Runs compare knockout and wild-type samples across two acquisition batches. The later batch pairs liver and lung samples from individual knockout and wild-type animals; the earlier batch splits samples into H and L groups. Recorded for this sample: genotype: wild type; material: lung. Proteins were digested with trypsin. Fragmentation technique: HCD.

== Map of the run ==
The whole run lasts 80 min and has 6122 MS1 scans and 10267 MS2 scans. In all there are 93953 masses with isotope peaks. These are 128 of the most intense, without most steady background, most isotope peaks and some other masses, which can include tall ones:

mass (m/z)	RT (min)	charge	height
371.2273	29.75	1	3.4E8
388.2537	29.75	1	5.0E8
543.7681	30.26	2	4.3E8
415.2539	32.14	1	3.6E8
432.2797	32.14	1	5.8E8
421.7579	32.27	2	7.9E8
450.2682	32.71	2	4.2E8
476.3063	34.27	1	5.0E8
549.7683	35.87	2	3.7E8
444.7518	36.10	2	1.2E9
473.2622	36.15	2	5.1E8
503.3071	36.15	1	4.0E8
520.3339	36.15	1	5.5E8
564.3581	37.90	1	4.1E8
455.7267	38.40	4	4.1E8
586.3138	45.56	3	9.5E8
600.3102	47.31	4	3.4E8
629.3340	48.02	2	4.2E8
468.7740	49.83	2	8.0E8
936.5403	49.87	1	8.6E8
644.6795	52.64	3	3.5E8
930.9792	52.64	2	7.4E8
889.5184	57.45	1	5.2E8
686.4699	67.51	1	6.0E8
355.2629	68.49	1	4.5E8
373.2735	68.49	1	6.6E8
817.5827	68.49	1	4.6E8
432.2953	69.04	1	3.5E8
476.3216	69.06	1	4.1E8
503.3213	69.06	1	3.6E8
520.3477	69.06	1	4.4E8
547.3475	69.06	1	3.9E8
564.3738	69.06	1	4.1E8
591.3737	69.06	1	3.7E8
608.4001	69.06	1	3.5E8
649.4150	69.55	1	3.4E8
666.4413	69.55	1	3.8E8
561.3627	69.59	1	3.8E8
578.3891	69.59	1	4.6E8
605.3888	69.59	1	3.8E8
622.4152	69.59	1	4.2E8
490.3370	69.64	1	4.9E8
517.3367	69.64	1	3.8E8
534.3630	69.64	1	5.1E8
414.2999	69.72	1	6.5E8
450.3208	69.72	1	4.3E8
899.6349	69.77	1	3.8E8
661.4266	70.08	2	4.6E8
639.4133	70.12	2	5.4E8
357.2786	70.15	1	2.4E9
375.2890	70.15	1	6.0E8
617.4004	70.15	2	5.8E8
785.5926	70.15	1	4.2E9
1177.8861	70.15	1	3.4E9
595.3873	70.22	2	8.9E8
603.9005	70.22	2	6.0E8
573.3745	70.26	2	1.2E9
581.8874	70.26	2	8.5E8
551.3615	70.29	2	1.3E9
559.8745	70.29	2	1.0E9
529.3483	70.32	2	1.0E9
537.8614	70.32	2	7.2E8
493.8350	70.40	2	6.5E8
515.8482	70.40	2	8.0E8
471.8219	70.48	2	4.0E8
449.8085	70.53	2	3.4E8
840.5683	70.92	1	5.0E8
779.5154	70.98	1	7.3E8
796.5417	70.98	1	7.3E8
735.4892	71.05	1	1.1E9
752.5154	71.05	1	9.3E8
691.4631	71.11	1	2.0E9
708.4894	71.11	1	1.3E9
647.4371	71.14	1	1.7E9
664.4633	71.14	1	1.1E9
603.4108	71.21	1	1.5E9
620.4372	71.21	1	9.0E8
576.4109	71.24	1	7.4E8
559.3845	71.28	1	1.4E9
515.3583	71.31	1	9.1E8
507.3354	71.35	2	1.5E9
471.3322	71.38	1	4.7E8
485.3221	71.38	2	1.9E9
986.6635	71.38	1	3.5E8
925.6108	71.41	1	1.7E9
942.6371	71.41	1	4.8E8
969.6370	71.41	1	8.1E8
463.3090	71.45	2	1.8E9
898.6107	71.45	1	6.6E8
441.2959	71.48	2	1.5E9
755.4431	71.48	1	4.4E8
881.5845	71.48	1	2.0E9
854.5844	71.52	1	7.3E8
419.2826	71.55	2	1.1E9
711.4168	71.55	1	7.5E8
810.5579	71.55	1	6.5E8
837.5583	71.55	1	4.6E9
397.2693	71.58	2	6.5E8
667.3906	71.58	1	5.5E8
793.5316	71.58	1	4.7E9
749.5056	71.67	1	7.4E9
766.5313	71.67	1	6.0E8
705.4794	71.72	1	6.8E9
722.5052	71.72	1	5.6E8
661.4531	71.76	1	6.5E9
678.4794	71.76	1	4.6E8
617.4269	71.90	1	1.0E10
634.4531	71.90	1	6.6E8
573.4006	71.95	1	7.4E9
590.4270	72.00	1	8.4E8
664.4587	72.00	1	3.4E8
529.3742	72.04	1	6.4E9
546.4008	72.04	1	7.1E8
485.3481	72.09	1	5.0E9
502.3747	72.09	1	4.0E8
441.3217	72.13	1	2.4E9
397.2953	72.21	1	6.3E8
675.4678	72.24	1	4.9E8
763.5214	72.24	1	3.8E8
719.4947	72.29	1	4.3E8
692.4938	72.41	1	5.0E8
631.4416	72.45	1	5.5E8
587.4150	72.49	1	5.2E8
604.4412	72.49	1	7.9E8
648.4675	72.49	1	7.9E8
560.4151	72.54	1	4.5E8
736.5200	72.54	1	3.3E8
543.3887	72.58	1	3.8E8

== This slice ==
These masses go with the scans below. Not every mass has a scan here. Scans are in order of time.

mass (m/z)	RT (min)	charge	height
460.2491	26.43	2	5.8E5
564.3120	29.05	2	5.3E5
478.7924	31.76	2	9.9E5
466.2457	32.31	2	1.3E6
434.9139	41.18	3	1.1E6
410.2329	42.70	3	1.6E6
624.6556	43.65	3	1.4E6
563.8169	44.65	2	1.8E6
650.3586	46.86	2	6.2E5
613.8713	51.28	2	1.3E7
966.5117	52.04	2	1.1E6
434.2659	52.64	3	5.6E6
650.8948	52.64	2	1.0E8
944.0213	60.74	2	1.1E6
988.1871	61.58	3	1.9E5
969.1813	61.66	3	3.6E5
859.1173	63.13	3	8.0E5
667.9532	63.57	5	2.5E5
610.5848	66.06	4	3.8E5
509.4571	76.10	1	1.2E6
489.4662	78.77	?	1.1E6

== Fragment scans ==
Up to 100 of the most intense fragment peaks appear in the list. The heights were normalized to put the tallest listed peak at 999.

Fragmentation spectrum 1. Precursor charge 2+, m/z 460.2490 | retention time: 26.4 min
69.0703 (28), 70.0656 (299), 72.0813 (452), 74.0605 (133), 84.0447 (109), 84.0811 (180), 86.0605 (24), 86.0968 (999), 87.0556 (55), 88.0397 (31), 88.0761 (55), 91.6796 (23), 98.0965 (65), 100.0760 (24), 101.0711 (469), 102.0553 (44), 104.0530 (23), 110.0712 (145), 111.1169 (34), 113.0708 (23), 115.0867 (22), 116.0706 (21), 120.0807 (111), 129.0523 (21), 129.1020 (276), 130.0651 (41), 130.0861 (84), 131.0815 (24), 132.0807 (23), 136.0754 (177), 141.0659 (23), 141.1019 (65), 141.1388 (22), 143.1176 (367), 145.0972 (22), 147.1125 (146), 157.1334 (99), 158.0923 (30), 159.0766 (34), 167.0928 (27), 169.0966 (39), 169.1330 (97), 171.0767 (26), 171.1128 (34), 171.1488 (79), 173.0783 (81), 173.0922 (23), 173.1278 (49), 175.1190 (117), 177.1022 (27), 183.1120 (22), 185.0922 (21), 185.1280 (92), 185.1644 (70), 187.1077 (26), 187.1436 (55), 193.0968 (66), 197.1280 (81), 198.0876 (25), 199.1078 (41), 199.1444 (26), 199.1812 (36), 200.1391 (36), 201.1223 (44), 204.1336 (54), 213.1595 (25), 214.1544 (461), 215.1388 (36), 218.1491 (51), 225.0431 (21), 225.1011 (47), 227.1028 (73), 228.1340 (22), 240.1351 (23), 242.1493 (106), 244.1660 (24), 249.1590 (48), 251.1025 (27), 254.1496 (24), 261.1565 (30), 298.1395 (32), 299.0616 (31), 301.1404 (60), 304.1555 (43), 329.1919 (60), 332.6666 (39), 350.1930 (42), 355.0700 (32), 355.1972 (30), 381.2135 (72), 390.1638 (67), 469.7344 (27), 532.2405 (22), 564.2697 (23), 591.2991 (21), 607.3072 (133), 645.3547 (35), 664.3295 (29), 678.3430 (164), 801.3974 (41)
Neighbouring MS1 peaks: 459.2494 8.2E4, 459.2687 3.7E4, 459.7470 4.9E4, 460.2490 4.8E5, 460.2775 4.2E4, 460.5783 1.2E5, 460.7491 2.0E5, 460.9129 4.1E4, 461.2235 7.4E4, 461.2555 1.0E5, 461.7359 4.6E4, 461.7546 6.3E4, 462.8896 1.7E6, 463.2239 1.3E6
Rank 1: [+57.0215]-ALAPEYAK, moderate
Matched peaks: imm. P (70.07); imm. E-H2O (84.04); imm. K-NH3 (84.08); imm. L/I (86.10); a1 (101.07); imm. E (102.06); y1-H2O (129.10); y1-NH3 (130.09); imm. Y (136.08); y1 (147.11); y2-H2O (200.14); y2-NH3 (201.12); a2 (214.15); y2 (218.15); b2 (242.15); APE internal (298.14); y5++ (304.16); y3 (381.21); PEY internal (390.16); y5 (607.31); y6 (678.34)

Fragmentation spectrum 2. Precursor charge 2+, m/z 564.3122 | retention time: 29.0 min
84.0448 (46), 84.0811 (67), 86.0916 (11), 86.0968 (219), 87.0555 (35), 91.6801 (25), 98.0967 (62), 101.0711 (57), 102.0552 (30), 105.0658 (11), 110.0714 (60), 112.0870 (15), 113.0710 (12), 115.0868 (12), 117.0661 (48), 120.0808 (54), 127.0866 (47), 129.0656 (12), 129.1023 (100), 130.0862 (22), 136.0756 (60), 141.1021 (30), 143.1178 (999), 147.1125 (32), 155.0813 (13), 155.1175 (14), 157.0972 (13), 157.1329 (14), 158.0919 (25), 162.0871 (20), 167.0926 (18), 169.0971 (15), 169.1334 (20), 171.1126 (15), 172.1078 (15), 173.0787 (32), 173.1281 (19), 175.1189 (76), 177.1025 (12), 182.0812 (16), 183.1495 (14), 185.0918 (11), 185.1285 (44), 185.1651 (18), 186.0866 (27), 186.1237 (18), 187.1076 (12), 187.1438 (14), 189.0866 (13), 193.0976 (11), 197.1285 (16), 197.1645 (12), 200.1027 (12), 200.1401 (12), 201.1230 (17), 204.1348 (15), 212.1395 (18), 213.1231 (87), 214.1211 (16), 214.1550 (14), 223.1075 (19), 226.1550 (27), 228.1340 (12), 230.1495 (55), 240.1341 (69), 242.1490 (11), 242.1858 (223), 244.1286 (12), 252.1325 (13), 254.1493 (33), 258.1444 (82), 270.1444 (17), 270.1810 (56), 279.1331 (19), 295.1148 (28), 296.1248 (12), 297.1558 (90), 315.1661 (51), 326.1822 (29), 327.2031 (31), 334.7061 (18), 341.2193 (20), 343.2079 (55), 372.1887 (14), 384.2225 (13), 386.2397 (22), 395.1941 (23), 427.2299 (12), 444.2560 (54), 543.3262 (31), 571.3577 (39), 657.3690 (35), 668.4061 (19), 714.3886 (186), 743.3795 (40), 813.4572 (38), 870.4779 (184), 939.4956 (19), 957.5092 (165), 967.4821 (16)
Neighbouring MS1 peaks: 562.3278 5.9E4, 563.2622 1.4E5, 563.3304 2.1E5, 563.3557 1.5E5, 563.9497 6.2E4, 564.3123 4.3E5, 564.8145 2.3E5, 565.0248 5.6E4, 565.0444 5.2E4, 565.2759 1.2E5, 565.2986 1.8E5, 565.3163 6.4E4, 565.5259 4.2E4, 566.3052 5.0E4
Rank 1: [+57.0215]-ISGVGNVTPAR, high
Matched peaks: imm. L/I (86.10); imm. N (87.06); imm. R-NH3 (112.09); GV-CO internal (129.10); PA-CO internal (141.10); a1 (143.12); GV internal (157.10); y1-NH3 (158.09); PA internal (169.10); b1 (171.11); VT-CO internal (173.13); y1 (175.12); VT internal (201.12); a2 (230.15); b2-H2O (240.13); SGV internal (244.13); TPA-H2O internal (252.13); b2 (258.14); TPA internal (270.14); b3-H2O (297.16); b3 (315.17); y3-NH3 (326.18); y3 (343.21); GNVT internal (372.19); y4-NH3 (427.23); y4 (444.26); y5 (543.33); y6 (657.37); y7 (714.39); y8 (813.46); y9 (870.48); y10-H2O (939.50); y10 (957.51)

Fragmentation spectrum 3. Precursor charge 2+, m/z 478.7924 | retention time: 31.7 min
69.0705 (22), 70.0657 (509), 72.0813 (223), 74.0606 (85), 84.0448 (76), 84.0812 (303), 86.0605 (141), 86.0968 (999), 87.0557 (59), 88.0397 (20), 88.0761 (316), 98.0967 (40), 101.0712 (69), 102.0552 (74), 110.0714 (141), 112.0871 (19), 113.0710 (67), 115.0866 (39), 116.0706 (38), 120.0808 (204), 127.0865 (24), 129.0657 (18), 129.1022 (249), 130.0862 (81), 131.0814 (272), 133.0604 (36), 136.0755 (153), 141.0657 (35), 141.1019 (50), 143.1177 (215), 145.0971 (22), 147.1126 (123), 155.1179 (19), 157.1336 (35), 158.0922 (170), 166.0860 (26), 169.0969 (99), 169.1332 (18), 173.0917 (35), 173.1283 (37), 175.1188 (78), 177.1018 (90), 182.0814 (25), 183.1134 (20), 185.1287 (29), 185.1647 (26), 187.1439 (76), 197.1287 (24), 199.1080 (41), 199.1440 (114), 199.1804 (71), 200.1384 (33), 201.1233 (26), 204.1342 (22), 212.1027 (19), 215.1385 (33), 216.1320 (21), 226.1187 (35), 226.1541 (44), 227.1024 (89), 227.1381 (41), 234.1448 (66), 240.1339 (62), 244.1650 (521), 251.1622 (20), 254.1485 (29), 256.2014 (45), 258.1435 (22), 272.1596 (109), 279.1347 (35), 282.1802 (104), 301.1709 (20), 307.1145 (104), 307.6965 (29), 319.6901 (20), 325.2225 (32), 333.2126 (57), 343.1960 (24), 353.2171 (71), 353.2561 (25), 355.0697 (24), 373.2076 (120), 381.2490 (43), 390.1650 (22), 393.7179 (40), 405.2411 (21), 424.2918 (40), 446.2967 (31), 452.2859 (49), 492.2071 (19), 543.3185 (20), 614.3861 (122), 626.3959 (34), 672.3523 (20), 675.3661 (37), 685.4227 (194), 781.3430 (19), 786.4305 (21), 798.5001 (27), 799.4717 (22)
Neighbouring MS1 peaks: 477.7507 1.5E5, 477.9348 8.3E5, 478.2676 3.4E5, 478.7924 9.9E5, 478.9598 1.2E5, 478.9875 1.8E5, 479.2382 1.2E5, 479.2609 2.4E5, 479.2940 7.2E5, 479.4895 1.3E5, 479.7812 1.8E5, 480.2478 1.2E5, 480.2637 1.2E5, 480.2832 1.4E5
Rank 1: [+57.0215]-TIAPALVSK, moderate
Matched peaks: imm. P (70.07); imm. V (72.08); imm. T (74.06); imm. K-NH3 (84.08); imm. L/I (86.10); y1-H2O (129.10); y1-NH3 (130.09); a1 (131.08); AP-CO internal (141.10); y1 (147.11); IA-CO internal (157.13); AP internal (169.10); IA internal (185.13); y4-NH3++ (215.14); y2-H2O (216.13); y2 (234.14); APA internal (240.13); a2 (244.17); b2-H2O (254.15); b2 (272.16); IAP internal (282.18); y6++ (307.70); y3 (333.21); b3 (343.20); IAPA internal (353.22); PALV internal (381.25); y4 (446.30); y6 (614.39); y7 (685.42); y8 (798.50)

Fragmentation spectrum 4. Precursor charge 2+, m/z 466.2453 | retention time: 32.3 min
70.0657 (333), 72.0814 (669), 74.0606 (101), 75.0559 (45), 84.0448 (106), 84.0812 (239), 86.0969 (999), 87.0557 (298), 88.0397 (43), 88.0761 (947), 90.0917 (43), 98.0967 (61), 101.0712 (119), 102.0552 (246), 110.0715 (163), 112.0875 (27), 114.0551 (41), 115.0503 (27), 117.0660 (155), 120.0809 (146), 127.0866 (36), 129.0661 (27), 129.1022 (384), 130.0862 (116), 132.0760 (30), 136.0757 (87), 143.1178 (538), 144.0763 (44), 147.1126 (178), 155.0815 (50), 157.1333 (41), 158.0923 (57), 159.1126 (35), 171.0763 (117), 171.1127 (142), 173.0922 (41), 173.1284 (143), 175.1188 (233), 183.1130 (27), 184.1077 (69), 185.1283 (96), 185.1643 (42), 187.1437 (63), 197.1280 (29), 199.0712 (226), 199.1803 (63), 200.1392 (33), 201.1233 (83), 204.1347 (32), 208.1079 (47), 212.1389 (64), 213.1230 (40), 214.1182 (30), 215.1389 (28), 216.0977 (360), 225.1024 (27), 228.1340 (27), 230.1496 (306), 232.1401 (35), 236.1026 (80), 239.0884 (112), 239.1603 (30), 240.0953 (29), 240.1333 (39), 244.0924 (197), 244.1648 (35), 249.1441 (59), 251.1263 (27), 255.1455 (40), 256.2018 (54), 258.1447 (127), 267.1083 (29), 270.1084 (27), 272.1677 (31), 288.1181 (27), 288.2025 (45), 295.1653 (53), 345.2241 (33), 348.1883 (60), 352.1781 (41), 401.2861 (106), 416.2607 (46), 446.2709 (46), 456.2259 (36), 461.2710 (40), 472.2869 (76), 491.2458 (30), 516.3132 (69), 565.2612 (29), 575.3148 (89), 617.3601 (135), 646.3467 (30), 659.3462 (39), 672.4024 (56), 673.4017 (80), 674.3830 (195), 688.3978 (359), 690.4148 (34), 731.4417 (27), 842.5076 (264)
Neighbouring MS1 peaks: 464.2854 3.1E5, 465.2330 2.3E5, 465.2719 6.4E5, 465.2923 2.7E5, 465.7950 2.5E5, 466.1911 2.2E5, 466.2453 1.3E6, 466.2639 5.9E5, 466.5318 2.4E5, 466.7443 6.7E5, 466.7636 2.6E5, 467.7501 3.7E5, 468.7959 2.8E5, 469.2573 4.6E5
Rank 1: [+57.0215]-GEATDLLR, moderate
Matched peaks: imm. T (74.06); imm. E-H2O (84.04); imm. L/I (86.10); a1 (87.06); imm. D (88.04); imm. E (102.06); imm. R-NH3 (112.09); b1 (115.05); y1-NH3 (158.09); y1 (175.12); a2 (216.10); b2 (244.09); ATD-H2O internal (270.11); ATD internal (288.12); y2 (288.20); y3 (401.29); y4 (516.31); y5 (617.36); y6 (688.40)

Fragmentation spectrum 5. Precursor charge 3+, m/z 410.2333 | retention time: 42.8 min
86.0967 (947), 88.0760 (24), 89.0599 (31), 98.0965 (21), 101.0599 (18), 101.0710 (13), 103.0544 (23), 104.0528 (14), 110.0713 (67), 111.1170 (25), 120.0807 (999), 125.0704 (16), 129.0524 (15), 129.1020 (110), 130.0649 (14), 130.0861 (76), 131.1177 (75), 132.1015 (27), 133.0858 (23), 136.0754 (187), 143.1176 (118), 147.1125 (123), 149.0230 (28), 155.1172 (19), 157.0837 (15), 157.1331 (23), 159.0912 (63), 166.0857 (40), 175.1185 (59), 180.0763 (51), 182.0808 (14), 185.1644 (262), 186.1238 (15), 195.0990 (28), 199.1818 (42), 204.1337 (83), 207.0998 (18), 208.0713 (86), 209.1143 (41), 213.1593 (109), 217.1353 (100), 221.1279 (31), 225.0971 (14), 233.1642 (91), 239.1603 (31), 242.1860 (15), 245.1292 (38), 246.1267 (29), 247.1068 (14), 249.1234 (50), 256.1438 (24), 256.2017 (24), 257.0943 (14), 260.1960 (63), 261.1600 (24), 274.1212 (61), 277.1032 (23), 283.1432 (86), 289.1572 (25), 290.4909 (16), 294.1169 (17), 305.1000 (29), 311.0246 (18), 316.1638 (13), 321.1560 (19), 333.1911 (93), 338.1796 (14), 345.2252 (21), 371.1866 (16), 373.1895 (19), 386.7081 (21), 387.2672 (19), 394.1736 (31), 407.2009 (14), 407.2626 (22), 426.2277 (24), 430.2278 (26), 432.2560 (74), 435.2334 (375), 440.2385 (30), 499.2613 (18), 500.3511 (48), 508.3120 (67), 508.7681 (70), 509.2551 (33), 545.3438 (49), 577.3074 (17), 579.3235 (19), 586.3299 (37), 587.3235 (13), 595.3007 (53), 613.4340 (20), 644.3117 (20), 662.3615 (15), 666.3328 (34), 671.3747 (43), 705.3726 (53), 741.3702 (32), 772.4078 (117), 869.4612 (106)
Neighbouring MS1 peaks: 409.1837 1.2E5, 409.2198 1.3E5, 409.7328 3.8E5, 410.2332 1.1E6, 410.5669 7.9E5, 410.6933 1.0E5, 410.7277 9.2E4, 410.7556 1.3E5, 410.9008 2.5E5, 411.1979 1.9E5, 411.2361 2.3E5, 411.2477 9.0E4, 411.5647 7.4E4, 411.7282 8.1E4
Rank 1: VLFPWRPEGK, very high
Matched peaks: imm. L/I (86.10); imm. F (120.08); y1-H2O (129.10); y1-NH3 (130.09); y1 (147.11); imm. W (159.09); a2 (185.16); y2-H2O (186.12); y2 (204.13); b2 (213.16); FP-CO internal (217.14); LF-CO internal (233.16); FP internal (245.13); LF internal (261.16); y7+++ (290.49); y6++ (386.71); y7-H2O++ (426.23); y4 (430.23); y7++ (435.23); PWR internal (440.24); y8++ (508.77); y5 (586.33); PWRPE internal (666.33); y6 (772.41); y7 (869.46)

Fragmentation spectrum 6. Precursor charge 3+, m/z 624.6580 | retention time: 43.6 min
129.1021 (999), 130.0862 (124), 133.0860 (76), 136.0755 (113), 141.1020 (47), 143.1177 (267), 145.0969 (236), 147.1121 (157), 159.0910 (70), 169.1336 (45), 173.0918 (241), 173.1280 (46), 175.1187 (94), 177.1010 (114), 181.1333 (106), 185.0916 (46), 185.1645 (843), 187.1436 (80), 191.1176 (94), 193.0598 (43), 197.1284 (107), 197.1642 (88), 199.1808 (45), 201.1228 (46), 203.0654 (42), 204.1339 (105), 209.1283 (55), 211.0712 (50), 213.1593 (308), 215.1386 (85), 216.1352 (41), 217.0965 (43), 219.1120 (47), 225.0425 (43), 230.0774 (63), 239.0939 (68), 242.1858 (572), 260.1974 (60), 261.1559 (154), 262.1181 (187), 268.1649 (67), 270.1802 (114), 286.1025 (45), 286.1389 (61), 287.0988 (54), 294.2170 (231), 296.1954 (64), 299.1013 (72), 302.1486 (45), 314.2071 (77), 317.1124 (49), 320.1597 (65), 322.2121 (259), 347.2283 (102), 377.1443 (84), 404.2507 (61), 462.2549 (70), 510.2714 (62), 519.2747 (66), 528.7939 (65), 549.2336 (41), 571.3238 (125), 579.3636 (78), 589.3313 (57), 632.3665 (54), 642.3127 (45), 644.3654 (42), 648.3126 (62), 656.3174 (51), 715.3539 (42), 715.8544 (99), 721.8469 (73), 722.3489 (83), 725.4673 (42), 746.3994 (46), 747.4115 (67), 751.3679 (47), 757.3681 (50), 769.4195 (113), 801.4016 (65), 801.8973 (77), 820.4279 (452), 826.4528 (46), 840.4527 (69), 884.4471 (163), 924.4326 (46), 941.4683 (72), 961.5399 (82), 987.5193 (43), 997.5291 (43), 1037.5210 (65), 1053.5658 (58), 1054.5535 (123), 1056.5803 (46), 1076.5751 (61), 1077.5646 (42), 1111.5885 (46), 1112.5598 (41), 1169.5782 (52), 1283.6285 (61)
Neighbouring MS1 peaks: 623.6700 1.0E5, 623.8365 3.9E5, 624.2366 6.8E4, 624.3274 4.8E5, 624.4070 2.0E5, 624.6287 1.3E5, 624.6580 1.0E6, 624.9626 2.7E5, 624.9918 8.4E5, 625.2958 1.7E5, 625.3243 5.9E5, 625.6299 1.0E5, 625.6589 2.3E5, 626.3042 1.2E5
Rank 1: [+57.0215]-VITAFNDDLNHLDSLK, low
Matched peaks: a1 (129.10); y1-NH3 (130.09); y1 (147.11); a2 (242.19); y2 (260.20); b2 (270.18); TAF-H2O internal (302.15); TAF internal (320.16); y3 (347.23); FND internal (377.14); y4 (462.25); y9-NH3++ (519.27); b5-H2O (571.32); b5 (589.33); y11++ (642.31); y12++ (715.85); y13++ (751.37); y14++ (801.90); y7 (826.45); y9-NH3 (1037.52); y9 (1054.55); y10 (1169.58); y11 (1283.63)

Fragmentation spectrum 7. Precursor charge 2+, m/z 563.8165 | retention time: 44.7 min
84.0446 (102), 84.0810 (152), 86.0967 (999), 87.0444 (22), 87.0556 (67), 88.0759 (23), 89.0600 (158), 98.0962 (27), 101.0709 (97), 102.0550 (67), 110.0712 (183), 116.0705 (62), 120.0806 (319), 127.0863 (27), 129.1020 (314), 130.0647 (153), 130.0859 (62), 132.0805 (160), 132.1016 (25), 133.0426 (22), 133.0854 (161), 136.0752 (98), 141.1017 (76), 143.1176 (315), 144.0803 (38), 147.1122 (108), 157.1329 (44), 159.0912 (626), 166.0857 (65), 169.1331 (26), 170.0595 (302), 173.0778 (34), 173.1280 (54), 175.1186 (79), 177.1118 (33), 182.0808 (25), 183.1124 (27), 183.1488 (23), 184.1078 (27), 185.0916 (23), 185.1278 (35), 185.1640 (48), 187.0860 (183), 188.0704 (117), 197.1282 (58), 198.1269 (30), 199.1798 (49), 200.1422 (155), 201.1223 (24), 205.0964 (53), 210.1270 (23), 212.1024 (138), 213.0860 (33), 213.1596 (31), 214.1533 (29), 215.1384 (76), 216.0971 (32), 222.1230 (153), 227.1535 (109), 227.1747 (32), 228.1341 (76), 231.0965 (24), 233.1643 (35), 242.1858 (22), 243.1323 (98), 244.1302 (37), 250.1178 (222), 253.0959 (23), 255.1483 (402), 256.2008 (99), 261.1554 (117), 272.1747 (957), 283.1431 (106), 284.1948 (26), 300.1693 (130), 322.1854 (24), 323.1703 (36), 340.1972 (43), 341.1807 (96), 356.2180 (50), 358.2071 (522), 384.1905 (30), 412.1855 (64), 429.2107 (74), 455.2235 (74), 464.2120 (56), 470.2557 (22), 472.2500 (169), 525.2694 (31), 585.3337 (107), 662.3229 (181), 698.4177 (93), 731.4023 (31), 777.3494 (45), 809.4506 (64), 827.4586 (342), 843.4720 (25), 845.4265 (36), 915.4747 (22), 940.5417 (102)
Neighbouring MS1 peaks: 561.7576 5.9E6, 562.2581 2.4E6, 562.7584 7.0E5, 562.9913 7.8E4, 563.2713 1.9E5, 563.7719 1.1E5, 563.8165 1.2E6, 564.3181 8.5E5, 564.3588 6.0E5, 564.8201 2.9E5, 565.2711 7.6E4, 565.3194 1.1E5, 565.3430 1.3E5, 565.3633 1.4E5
Rank 1: WIEILNPNK, very high
Matched peaks: imm. E-H2O (84.04); imm. K-NH3 (84.08); imm. L/I (86.10); imm. N (87.06); imm. E (102.06); y1-H2O (129.10); y1-NH3 (130.09); y1 (147.11); imm. W (159.09); NP-CO internal (184.11); IL-CO internal (199.18); NP internal (212.10); IE-CO internal (215.14); IL internal (227.17); LN internal (228.13); IE internal (243.13); y2-NH3 (244.13); y2 (261.16); a2 (272.17); b2 (300.17); y3-H2O (340.20); y3-NH3 (341.18); IEI internal (356.22); y3 (358.21); b3 (429.21); y4-NH3 (455.22); EILN internal (470.26); y4 (472.25); y5 (585.33); y6 (698.42); y7-H2O (809.45); y7 (827.46); y8 (940.54)

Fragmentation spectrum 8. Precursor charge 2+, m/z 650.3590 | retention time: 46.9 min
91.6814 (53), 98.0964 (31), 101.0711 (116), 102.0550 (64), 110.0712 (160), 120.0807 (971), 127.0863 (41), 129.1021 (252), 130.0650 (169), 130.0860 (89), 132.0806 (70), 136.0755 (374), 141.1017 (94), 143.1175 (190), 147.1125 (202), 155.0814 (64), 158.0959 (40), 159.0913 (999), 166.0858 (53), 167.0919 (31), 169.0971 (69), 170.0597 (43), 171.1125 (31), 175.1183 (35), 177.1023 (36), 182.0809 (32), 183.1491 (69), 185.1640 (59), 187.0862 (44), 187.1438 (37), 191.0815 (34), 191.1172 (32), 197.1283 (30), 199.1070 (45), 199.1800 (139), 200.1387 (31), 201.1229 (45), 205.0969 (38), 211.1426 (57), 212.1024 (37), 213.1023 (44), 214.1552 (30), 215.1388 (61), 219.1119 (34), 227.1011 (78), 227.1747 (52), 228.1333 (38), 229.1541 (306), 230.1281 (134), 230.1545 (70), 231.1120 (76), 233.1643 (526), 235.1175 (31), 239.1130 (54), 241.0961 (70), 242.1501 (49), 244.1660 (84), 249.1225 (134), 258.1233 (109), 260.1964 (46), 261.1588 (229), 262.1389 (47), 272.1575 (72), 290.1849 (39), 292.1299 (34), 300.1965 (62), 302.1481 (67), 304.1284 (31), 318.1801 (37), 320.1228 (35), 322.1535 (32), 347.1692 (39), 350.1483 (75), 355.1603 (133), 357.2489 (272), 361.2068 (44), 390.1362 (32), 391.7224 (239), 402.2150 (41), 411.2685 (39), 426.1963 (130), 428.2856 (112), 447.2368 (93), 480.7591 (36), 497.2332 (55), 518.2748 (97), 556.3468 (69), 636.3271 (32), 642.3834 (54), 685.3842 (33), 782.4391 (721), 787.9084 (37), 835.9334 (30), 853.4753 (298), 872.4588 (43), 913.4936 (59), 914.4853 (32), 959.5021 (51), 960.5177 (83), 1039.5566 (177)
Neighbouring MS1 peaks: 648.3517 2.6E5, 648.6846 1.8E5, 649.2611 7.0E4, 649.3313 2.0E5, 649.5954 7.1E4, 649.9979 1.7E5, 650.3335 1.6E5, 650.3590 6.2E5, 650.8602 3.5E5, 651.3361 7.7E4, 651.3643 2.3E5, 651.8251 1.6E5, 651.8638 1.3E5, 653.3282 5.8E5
Rank 1: FLWAPEQAPLK, very high
Matched peaks: imm. Q (101.07); imm. E (102.06); imm. F (120.08); y1-H2O (129.10); y1-NH3 (130.09); AP-CO internal (141.10); y1 (147.11); imm. W (159.09); AP internal (169.10); PL-CO internal (183.15); PE-CO internal (199.11); PL internal (211.14); PE internal (227.10); WA-CO internal (230.13); a2 (233.16); WA internal (258.12); y2 (260.20); b2 (261.16); PEQ internal (355.16); y3 (357.25); y7++ (391.72); APEQ internal (426.20); y4 (428.29); b3 (447.24); b4 (518.27); y5 (556.35); y6 (685.38); y7 (782.44); y8 (853.48); y9 (1039.56)

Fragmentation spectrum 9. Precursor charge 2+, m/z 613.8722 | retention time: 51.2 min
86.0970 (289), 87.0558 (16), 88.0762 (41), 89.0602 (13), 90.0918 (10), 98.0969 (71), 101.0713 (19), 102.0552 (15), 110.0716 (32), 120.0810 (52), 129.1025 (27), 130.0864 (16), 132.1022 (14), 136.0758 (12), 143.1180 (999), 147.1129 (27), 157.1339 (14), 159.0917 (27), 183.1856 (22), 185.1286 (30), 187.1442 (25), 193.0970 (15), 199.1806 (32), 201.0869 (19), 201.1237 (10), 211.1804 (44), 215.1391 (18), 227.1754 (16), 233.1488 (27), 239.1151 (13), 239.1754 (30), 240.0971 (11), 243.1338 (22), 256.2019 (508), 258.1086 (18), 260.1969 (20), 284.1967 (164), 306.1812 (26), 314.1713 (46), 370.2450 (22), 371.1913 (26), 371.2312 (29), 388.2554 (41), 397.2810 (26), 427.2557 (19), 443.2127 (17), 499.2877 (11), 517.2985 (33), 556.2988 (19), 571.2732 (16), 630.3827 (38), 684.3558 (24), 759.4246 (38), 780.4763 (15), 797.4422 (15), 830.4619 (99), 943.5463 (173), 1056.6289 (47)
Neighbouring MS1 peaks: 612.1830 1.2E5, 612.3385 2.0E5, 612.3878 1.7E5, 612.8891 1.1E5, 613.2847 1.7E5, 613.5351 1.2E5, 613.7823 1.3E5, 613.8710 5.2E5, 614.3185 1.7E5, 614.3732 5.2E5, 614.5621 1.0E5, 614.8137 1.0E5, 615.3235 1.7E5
Rank 1: [+57.0215]-ILLAELEQLK, high
Matched peaks: imm. L/I (86.10); imm. Q (101.07); imm. E (102.06); y1-H2O (129.10); y1-NH3 (130.09); a1 (143.12); y1 (147.11); LA-CO internal (157.13); LA internal (185.13); LL-CO internal (199.18); AE internal (201.09); EL-CO internal (215.14); LL internal (227.18); EQ-H2O internal (240.10); EL internal (243.13); a2 (256.20); EQ internal (258.11); y2 (260.20); b2 (284.20); LAE internal (314.17); y3-H2O (370.25); LEQ internal (371.19); y3-NH3 (371.23); y3 (388.26); b3 (397.28); LLAE internal (427.26); AELE internal (443.21); y4-H2O (499.29); y4 (517.30); y5 (630.38); y6 (759.42); y7 (830.46); y8 (943.55); y9 (1056.63)

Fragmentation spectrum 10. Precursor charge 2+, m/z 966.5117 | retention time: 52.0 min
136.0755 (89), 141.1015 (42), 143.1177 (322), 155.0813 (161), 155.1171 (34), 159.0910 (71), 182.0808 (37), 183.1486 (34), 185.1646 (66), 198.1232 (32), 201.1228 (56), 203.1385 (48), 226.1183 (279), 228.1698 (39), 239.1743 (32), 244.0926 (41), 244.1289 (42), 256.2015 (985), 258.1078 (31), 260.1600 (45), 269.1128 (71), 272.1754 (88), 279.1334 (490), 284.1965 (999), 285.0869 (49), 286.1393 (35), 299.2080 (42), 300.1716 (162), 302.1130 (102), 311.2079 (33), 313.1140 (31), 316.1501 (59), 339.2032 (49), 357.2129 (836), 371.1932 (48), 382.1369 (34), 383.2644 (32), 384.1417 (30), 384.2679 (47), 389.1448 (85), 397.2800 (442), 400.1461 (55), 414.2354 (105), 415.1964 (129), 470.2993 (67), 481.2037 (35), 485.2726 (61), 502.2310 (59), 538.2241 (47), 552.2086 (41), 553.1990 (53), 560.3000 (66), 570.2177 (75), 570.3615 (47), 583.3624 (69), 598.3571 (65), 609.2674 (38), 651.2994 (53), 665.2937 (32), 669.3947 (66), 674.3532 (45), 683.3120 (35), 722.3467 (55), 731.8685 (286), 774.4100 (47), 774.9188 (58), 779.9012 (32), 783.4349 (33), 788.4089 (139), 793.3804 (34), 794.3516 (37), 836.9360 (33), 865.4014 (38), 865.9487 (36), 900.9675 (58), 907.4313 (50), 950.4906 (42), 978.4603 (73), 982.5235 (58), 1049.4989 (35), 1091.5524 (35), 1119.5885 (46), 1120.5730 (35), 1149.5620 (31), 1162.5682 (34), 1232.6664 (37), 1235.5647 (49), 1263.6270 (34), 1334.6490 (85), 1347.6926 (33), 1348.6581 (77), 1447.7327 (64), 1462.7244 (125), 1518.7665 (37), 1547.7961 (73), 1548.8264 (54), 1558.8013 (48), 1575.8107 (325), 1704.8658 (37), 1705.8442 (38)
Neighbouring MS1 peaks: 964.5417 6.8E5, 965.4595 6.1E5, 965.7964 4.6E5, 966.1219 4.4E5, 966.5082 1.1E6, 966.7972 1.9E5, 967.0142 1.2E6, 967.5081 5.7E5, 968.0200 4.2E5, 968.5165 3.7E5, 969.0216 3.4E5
Rank 1: KVADALANAAGHLDDLPGAL, very high
Matched peaks: y2 (203.14); PGA internal (226.12); b2 (228.17); ADA internal (258.11); y3 (260.16); VAD internal (286.14); b3 (299.21); y4-H2O (339.20); y4 (357.21); ADAL internal (371.19); b4 (414.24); y5 (470.30); HLDD internal (481.20); b5 (485.27); b12++ (560.30); a6 (570.36); b6 (598.36); b7 (669.39); b14++ (674.35); b15++ (731.87); b16-NH3++ (779.90); b8 (783.43); b16++ (788.41); b17++ (836.94); b19++ (900.97); y9 (950.49); b11 (982.52); b12 (1119.59); b13 (1232.67); y13 (1263.63); y14 (1334.65); b14 (1347.69); y15 (1447.73); b15 (1462.72); y16 (1518.77); b16-NH3 (1558.80); b16 (1575.81); y18 (1704.87)

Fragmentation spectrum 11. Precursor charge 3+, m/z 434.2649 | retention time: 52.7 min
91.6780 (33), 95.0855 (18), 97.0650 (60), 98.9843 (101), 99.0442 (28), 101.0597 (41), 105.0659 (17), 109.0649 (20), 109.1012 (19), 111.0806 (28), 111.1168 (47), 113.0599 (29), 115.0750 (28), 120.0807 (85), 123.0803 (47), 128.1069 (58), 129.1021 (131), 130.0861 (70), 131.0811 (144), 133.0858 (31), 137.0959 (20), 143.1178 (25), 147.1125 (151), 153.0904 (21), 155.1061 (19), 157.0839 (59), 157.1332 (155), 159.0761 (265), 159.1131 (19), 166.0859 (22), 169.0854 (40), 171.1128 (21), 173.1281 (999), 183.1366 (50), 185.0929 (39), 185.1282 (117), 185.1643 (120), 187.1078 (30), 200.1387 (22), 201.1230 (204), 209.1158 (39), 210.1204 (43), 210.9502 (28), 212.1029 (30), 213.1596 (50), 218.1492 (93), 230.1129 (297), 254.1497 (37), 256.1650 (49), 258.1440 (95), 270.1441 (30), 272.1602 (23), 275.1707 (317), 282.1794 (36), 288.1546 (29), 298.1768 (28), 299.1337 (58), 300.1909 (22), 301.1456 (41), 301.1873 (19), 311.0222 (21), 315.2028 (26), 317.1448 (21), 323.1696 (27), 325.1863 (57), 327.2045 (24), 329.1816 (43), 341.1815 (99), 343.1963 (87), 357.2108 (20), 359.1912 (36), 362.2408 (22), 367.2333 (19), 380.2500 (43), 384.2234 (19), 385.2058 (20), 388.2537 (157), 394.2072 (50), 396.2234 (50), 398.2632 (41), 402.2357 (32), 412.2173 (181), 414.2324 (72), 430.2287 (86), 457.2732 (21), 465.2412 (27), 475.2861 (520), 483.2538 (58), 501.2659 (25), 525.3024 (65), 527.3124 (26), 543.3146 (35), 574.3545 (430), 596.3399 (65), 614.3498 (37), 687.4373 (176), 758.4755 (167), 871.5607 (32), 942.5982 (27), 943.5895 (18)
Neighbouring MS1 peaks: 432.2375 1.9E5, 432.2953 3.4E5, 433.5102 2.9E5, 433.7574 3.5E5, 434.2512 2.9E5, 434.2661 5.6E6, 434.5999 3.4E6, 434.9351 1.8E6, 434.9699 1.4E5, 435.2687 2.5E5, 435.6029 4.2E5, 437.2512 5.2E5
Rank 1: SISAALALVSLGAK, high
Matched peaks: y1-H2O (129.10); y1-NH3 (130.09); SA-CO internal (131.08); LG-CO internal (143.12); y1 (147.11); AL-CO internal (157.13); SA internal (159.08); VS-CO internal (159.11); LG internal (171.11); a2 (173.13); AL internal (185.13); LV-CO internal (185.16); VS internal (187.11); y2-H2O (200.14); b2 (201.12); SAA-H2O internal (212.10); LV internal (213.16); y2 (218.15); SAA internal (230.11); ISA-H2O internal (254.15); AAL internal (256.17); y3-NH3 (258.14); b3-H2O (270.14); ISA internal (272.16); y3 (275.17); LVS-H2O internal (282.18); b3 (288.15); LVS internal (300.19); AALA internal (327.20); SLGA internal (329.18); b4-H2O (341.18); ISAA internal (343.20); VSLG internal (357.21); b4 (359.19); y4 (388.25); a5 (402.24); b5-H2O (412.22); b5 (430.23); y5-H2O (457.27); y5 (475.29); b6-H2O (525.30); b6 (543.31); y6 (574.35); b7-H2O (596.34); b7 (614.35); y7 (687.44); y8 (758.48); y9 (871.56); y10 (942.60)

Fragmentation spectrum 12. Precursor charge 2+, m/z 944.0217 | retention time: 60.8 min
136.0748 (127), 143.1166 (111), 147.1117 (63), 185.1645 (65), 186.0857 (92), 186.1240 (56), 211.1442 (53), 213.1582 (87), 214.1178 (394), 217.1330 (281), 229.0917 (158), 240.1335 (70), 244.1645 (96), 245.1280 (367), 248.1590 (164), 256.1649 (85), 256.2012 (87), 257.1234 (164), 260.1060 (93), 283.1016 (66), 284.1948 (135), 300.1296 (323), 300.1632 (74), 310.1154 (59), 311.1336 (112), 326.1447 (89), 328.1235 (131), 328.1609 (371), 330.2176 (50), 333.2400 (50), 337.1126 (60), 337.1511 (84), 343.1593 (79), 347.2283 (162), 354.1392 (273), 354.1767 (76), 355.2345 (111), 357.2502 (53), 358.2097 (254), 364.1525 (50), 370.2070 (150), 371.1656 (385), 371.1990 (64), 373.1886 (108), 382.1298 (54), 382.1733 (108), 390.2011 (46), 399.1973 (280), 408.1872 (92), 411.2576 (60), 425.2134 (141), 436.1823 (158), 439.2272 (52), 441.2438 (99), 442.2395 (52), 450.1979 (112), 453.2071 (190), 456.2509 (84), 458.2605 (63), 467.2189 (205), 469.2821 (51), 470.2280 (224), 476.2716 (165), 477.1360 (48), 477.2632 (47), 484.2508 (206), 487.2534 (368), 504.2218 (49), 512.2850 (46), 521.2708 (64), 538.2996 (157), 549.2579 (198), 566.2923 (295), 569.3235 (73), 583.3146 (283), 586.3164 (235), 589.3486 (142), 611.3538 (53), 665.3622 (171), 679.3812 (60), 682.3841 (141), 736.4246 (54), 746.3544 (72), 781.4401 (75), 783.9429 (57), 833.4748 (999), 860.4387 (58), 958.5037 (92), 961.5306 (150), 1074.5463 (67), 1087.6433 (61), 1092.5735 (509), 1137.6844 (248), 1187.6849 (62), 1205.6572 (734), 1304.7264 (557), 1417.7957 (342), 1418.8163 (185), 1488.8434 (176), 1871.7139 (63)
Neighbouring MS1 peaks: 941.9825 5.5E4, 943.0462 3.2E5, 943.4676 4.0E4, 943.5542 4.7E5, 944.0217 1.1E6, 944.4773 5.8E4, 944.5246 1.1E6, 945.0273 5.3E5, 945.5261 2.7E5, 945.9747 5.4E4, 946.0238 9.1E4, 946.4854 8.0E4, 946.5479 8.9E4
Rank 1: VNNAALVIMQPFLEVTK, very high
Matched peaks: y1 (147.11); LV-CO internal (185.16); NA internal (186.09); a2 (186.12); LV internal (213.16); b2 (214.12); PF-CO internal (217.13); NN internal (229.09); PF internal (245.13); y2 (248.16); AAL internal (256.16); NAA internal (257.12); MQ internal (260.11); ALV internal (284.19); NNA internal (300.13); a3 (300.16); b3-NH3 (311.13); b3 (328.16); y3 (347.23); AALV internal (355.23); PFL internal (358.21); NAAL internal (370.21); NNAA internal (371.17); IMQ internal (373.19); b4-NH3 (382.17); FLE internal (390.20); b4 (399.20); a5 (442.24); b5-NH3 (453.21); y4-H2O (458.26); b5 (470.23); y4 (476.27); PFLE internal (487.25); MQPF internal (504.22); b6-NH3 (566.29); b6 (583.31); y5 (589.35); b7-NH3 (665.36); b7 (682.38); y6 (736.42); y7 (833.47); y8 (961.53); y9-H2O (1074.55); y9 (1092.57); y10 (1205.66); y11 (1304.73); y12 (1417.80); y13 (1488.84)

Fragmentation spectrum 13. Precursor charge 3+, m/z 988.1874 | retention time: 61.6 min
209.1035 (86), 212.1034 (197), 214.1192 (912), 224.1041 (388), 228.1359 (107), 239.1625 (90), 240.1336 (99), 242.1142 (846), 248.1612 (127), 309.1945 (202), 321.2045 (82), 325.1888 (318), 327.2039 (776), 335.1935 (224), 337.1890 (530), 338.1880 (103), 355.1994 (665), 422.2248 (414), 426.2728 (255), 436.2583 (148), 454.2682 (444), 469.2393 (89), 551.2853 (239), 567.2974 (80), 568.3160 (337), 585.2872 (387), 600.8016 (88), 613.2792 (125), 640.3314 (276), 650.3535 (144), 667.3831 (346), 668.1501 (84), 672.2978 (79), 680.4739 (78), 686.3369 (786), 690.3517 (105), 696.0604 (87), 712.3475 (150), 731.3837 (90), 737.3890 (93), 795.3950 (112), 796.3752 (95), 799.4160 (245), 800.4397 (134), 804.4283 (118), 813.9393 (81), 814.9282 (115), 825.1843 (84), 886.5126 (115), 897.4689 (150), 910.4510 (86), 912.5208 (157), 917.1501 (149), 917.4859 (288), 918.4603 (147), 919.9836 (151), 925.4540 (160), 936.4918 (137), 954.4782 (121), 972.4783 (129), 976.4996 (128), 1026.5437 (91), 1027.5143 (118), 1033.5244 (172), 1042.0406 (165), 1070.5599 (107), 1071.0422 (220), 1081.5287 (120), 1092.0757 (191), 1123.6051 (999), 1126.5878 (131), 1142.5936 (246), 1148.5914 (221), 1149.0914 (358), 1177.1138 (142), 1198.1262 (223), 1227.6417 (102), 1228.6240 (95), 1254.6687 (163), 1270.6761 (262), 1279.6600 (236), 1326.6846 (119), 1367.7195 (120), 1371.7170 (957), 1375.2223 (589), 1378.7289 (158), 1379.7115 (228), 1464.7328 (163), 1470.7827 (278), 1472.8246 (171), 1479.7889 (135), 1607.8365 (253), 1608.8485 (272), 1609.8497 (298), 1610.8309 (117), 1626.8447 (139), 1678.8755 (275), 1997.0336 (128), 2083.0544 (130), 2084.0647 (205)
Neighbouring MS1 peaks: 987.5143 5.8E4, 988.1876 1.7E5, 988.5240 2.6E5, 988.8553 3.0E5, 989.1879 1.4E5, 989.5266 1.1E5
Rank 1: no peptide assigned

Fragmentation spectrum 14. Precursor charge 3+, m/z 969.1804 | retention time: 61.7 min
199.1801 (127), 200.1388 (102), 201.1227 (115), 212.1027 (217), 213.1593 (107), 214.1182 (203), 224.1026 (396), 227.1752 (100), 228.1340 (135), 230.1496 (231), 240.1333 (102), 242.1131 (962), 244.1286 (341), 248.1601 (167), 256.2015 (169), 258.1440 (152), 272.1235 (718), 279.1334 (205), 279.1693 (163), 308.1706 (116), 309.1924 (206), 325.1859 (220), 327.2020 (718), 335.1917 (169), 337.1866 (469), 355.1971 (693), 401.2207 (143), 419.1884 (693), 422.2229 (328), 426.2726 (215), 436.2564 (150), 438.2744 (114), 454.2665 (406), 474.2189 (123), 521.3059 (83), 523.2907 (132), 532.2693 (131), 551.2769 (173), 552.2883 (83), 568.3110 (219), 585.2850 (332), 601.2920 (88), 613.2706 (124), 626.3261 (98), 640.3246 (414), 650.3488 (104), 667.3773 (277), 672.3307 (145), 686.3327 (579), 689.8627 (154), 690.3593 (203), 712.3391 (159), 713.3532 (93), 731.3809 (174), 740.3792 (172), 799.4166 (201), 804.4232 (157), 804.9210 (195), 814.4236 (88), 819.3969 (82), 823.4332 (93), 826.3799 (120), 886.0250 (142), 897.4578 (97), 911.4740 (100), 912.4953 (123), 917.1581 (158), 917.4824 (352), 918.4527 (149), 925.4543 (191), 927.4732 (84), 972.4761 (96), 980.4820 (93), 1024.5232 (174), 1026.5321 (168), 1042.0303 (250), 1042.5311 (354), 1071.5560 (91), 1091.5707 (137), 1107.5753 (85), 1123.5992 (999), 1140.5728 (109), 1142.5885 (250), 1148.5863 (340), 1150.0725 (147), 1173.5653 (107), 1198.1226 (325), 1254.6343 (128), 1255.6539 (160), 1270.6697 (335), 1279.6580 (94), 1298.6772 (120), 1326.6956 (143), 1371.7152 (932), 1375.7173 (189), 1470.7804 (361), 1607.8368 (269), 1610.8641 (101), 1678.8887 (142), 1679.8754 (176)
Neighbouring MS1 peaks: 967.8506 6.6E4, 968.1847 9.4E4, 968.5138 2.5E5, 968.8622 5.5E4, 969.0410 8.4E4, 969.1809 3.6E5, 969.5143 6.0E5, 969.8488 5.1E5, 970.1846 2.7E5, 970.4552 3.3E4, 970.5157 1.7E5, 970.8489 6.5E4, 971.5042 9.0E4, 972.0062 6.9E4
Rank 1: GVPGSIVNVSSMVAHVTFPNLITYSSTK, very high
Matched peaks: PGS-H2O internal (224.10); y2-H2O (230.15); GSI-H2O internal (240.13); PGS internal (242.11); y2 (248.16); GSI internal (258.14); VAH internal (308.17); PNL internal (325.19); IVN internal (327.20); y3 (335.19); PGSI internal (355.20); y4 (422.22); IVNV internal (426.27); PGSIV internal (454.27); PGSIVN internal (568.31); y5 (585.29); y6 (686.33); y7 (799.42); y14++ (804.42); y14++ M+1 (804.92); y8 (912.50); y9 (1026.53); y19++ (1042.03); y19++ M+1 (1042.53); y20++ (1091.57); y10 (1123.60); y21++ (1148.59); y22++ (1198.12); y11 (1270.67); b14 (1298.68); y25++ (1326.70); y12 (1371.72); y13 (1470.78); y14 (1607.84); y15 (1678.89)

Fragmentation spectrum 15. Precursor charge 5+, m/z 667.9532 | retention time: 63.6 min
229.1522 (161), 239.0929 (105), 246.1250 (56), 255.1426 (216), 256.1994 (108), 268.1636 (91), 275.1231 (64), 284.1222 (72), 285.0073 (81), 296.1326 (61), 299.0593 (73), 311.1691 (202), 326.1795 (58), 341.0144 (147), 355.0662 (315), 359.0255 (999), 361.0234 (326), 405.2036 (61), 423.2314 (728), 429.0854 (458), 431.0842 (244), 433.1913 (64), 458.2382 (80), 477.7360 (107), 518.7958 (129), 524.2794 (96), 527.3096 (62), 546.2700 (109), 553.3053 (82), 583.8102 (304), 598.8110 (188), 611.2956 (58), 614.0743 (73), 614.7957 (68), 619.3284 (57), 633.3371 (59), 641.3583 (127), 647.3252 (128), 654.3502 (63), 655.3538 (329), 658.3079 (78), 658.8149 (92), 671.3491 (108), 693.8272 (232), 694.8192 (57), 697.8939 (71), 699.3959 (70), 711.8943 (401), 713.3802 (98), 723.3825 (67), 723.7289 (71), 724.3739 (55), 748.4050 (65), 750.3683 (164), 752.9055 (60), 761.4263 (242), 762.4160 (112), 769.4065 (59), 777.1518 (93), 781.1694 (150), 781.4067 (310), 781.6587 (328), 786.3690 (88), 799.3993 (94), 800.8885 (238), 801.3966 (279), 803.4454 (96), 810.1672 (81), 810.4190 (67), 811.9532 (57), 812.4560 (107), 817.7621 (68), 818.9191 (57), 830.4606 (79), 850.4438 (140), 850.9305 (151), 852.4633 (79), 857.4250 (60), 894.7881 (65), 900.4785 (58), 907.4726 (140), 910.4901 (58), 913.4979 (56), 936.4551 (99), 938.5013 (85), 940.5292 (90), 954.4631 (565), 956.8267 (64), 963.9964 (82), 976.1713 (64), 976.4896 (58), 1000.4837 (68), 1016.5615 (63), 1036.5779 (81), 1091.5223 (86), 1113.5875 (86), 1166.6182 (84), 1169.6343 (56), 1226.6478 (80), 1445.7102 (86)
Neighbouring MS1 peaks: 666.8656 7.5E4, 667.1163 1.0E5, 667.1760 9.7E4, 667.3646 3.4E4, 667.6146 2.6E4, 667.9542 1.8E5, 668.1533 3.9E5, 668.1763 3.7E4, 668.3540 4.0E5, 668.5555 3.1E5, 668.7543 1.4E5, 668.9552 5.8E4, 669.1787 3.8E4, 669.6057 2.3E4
Rank 1: VDPVNFKLLSHC[+57.0215]LLVTLASHHPADFTPAVH, very high
Matched peaks: y2 (255.14); PAV internal (268.16); PAD internal (284.12); ASH internal (296.13); PVN internal (311.17); y3 (326.18); y4 (423.23); ASHH internal (433.19); PVNF internal (458.24); y9++ (477.74); y5 (524.28); y10++ (546.27); y11++ (614.80); y12++ (658.31); y12++ M+1 (658.81); y6 (671.35); y13++ (693.83); y14++ (750.37); b13++ (762.42); y7 (786.37); y15++ (800.89); y15++ M+1 (801.40); b14-NH3++ (810.42); y8 (857.43); b16-NH3++ (910.49); b8 (913.50); y9-H2O (936.46); y9 (954.46); y10 (1091.52)

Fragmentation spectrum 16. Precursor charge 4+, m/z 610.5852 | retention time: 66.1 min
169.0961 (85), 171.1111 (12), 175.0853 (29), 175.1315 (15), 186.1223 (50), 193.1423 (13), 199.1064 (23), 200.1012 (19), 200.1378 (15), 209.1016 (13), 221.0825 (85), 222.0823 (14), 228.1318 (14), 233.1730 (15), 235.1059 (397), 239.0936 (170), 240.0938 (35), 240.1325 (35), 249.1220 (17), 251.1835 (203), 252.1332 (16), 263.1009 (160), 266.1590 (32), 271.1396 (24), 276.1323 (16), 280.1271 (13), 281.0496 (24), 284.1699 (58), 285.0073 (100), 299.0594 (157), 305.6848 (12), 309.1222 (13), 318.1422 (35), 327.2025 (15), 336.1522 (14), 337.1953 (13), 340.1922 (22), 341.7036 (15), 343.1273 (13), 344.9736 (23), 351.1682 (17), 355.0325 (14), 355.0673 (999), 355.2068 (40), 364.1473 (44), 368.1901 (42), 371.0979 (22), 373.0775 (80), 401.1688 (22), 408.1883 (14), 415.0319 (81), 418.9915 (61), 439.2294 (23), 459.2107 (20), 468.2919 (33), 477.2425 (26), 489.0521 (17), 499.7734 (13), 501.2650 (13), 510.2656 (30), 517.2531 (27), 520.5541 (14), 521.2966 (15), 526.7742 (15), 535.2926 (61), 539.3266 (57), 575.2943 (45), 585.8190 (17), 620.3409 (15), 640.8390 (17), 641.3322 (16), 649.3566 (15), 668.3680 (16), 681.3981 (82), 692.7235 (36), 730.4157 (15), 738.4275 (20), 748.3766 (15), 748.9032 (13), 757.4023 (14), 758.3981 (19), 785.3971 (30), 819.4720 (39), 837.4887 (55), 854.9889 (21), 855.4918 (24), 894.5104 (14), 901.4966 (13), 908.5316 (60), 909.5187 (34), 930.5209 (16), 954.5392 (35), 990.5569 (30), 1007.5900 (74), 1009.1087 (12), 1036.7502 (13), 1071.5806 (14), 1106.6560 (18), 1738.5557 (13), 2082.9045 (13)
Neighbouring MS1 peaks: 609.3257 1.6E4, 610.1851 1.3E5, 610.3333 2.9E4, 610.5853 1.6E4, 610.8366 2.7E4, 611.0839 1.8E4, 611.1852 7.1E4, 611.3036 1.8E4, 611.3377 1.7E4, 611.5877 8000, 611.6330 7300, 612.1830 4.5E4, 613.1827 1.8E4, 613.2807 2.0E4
Rank 1: DFTPAAQAAFQK[+57.0215]VVAGVAAALAHK, moderate
Matched peaks: VAG internal (228.13); a2 (235.11); PAA internal (240.13); b2 (263.10); y2-H2O (266.16); AAQ internal (271.14); y2 (284.17); y6++ (305.68); VVAG internal (327.20); a3 (336.15); y3-H2O (337.20); y3 (355.21); b3 (364.15); PAAQ internal (368.19); PAAQA internal (439.23); y4 (468.29); PAAQAA internal (510.27); y5 (539.33); y7 (681.40); y21+++ (692.72); y16++ (819.47); y9 (837.49); y17++ (854.99); y17++ M+1 (855.49); y10 (908.53); y19++ (954.54); y11-NH3 (990.56); y11 (1007.59); y12 (1106.66)

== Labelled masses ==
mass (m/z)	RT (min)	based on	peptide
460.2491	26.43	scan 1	[+57.0215]-ALAPEYAK (uncertain)
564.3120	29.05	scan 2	[+57.0215]-ISGVGNVTPAR
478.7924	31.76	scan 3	[+57.0215]-TIAPALVSK (uncertain)
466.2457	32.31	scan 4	[+57.0215]-GEATDLLR (uncertain)
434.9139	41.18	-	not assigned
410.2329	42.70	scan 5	VLFPWRPEGK
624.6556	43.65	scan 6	[+57.0215]-VITAFNDDLNHLDSLK (uncertain)
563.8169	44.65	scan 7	WIEILNPNK
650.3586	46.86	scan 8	FLWAPEQAPLK
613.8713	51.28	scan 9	[+57.0215]-ILLAELEQLK
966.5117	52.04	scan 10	KVADALANAAGHLDDLPGAL
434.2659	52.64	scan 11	SISAALALVSLGAK
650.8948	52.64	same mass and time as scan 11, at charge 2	SISAALALVSLGAK
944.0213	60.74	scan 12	VNNAALVIMQPFLEVTK
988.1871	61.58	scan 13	not assigned
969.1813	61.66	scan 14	GVPGSIVNVSSMVAHVTFPNLITYSSTK
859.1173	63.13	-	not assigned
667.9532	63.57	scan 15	VDPVNFKLLSHC[+57.0215]LLVTLASHHPADFTPAVH
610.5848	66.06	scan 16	DFTPAAQAAFQK[+57.0215]VVAGVAAALAHK (uncertain)
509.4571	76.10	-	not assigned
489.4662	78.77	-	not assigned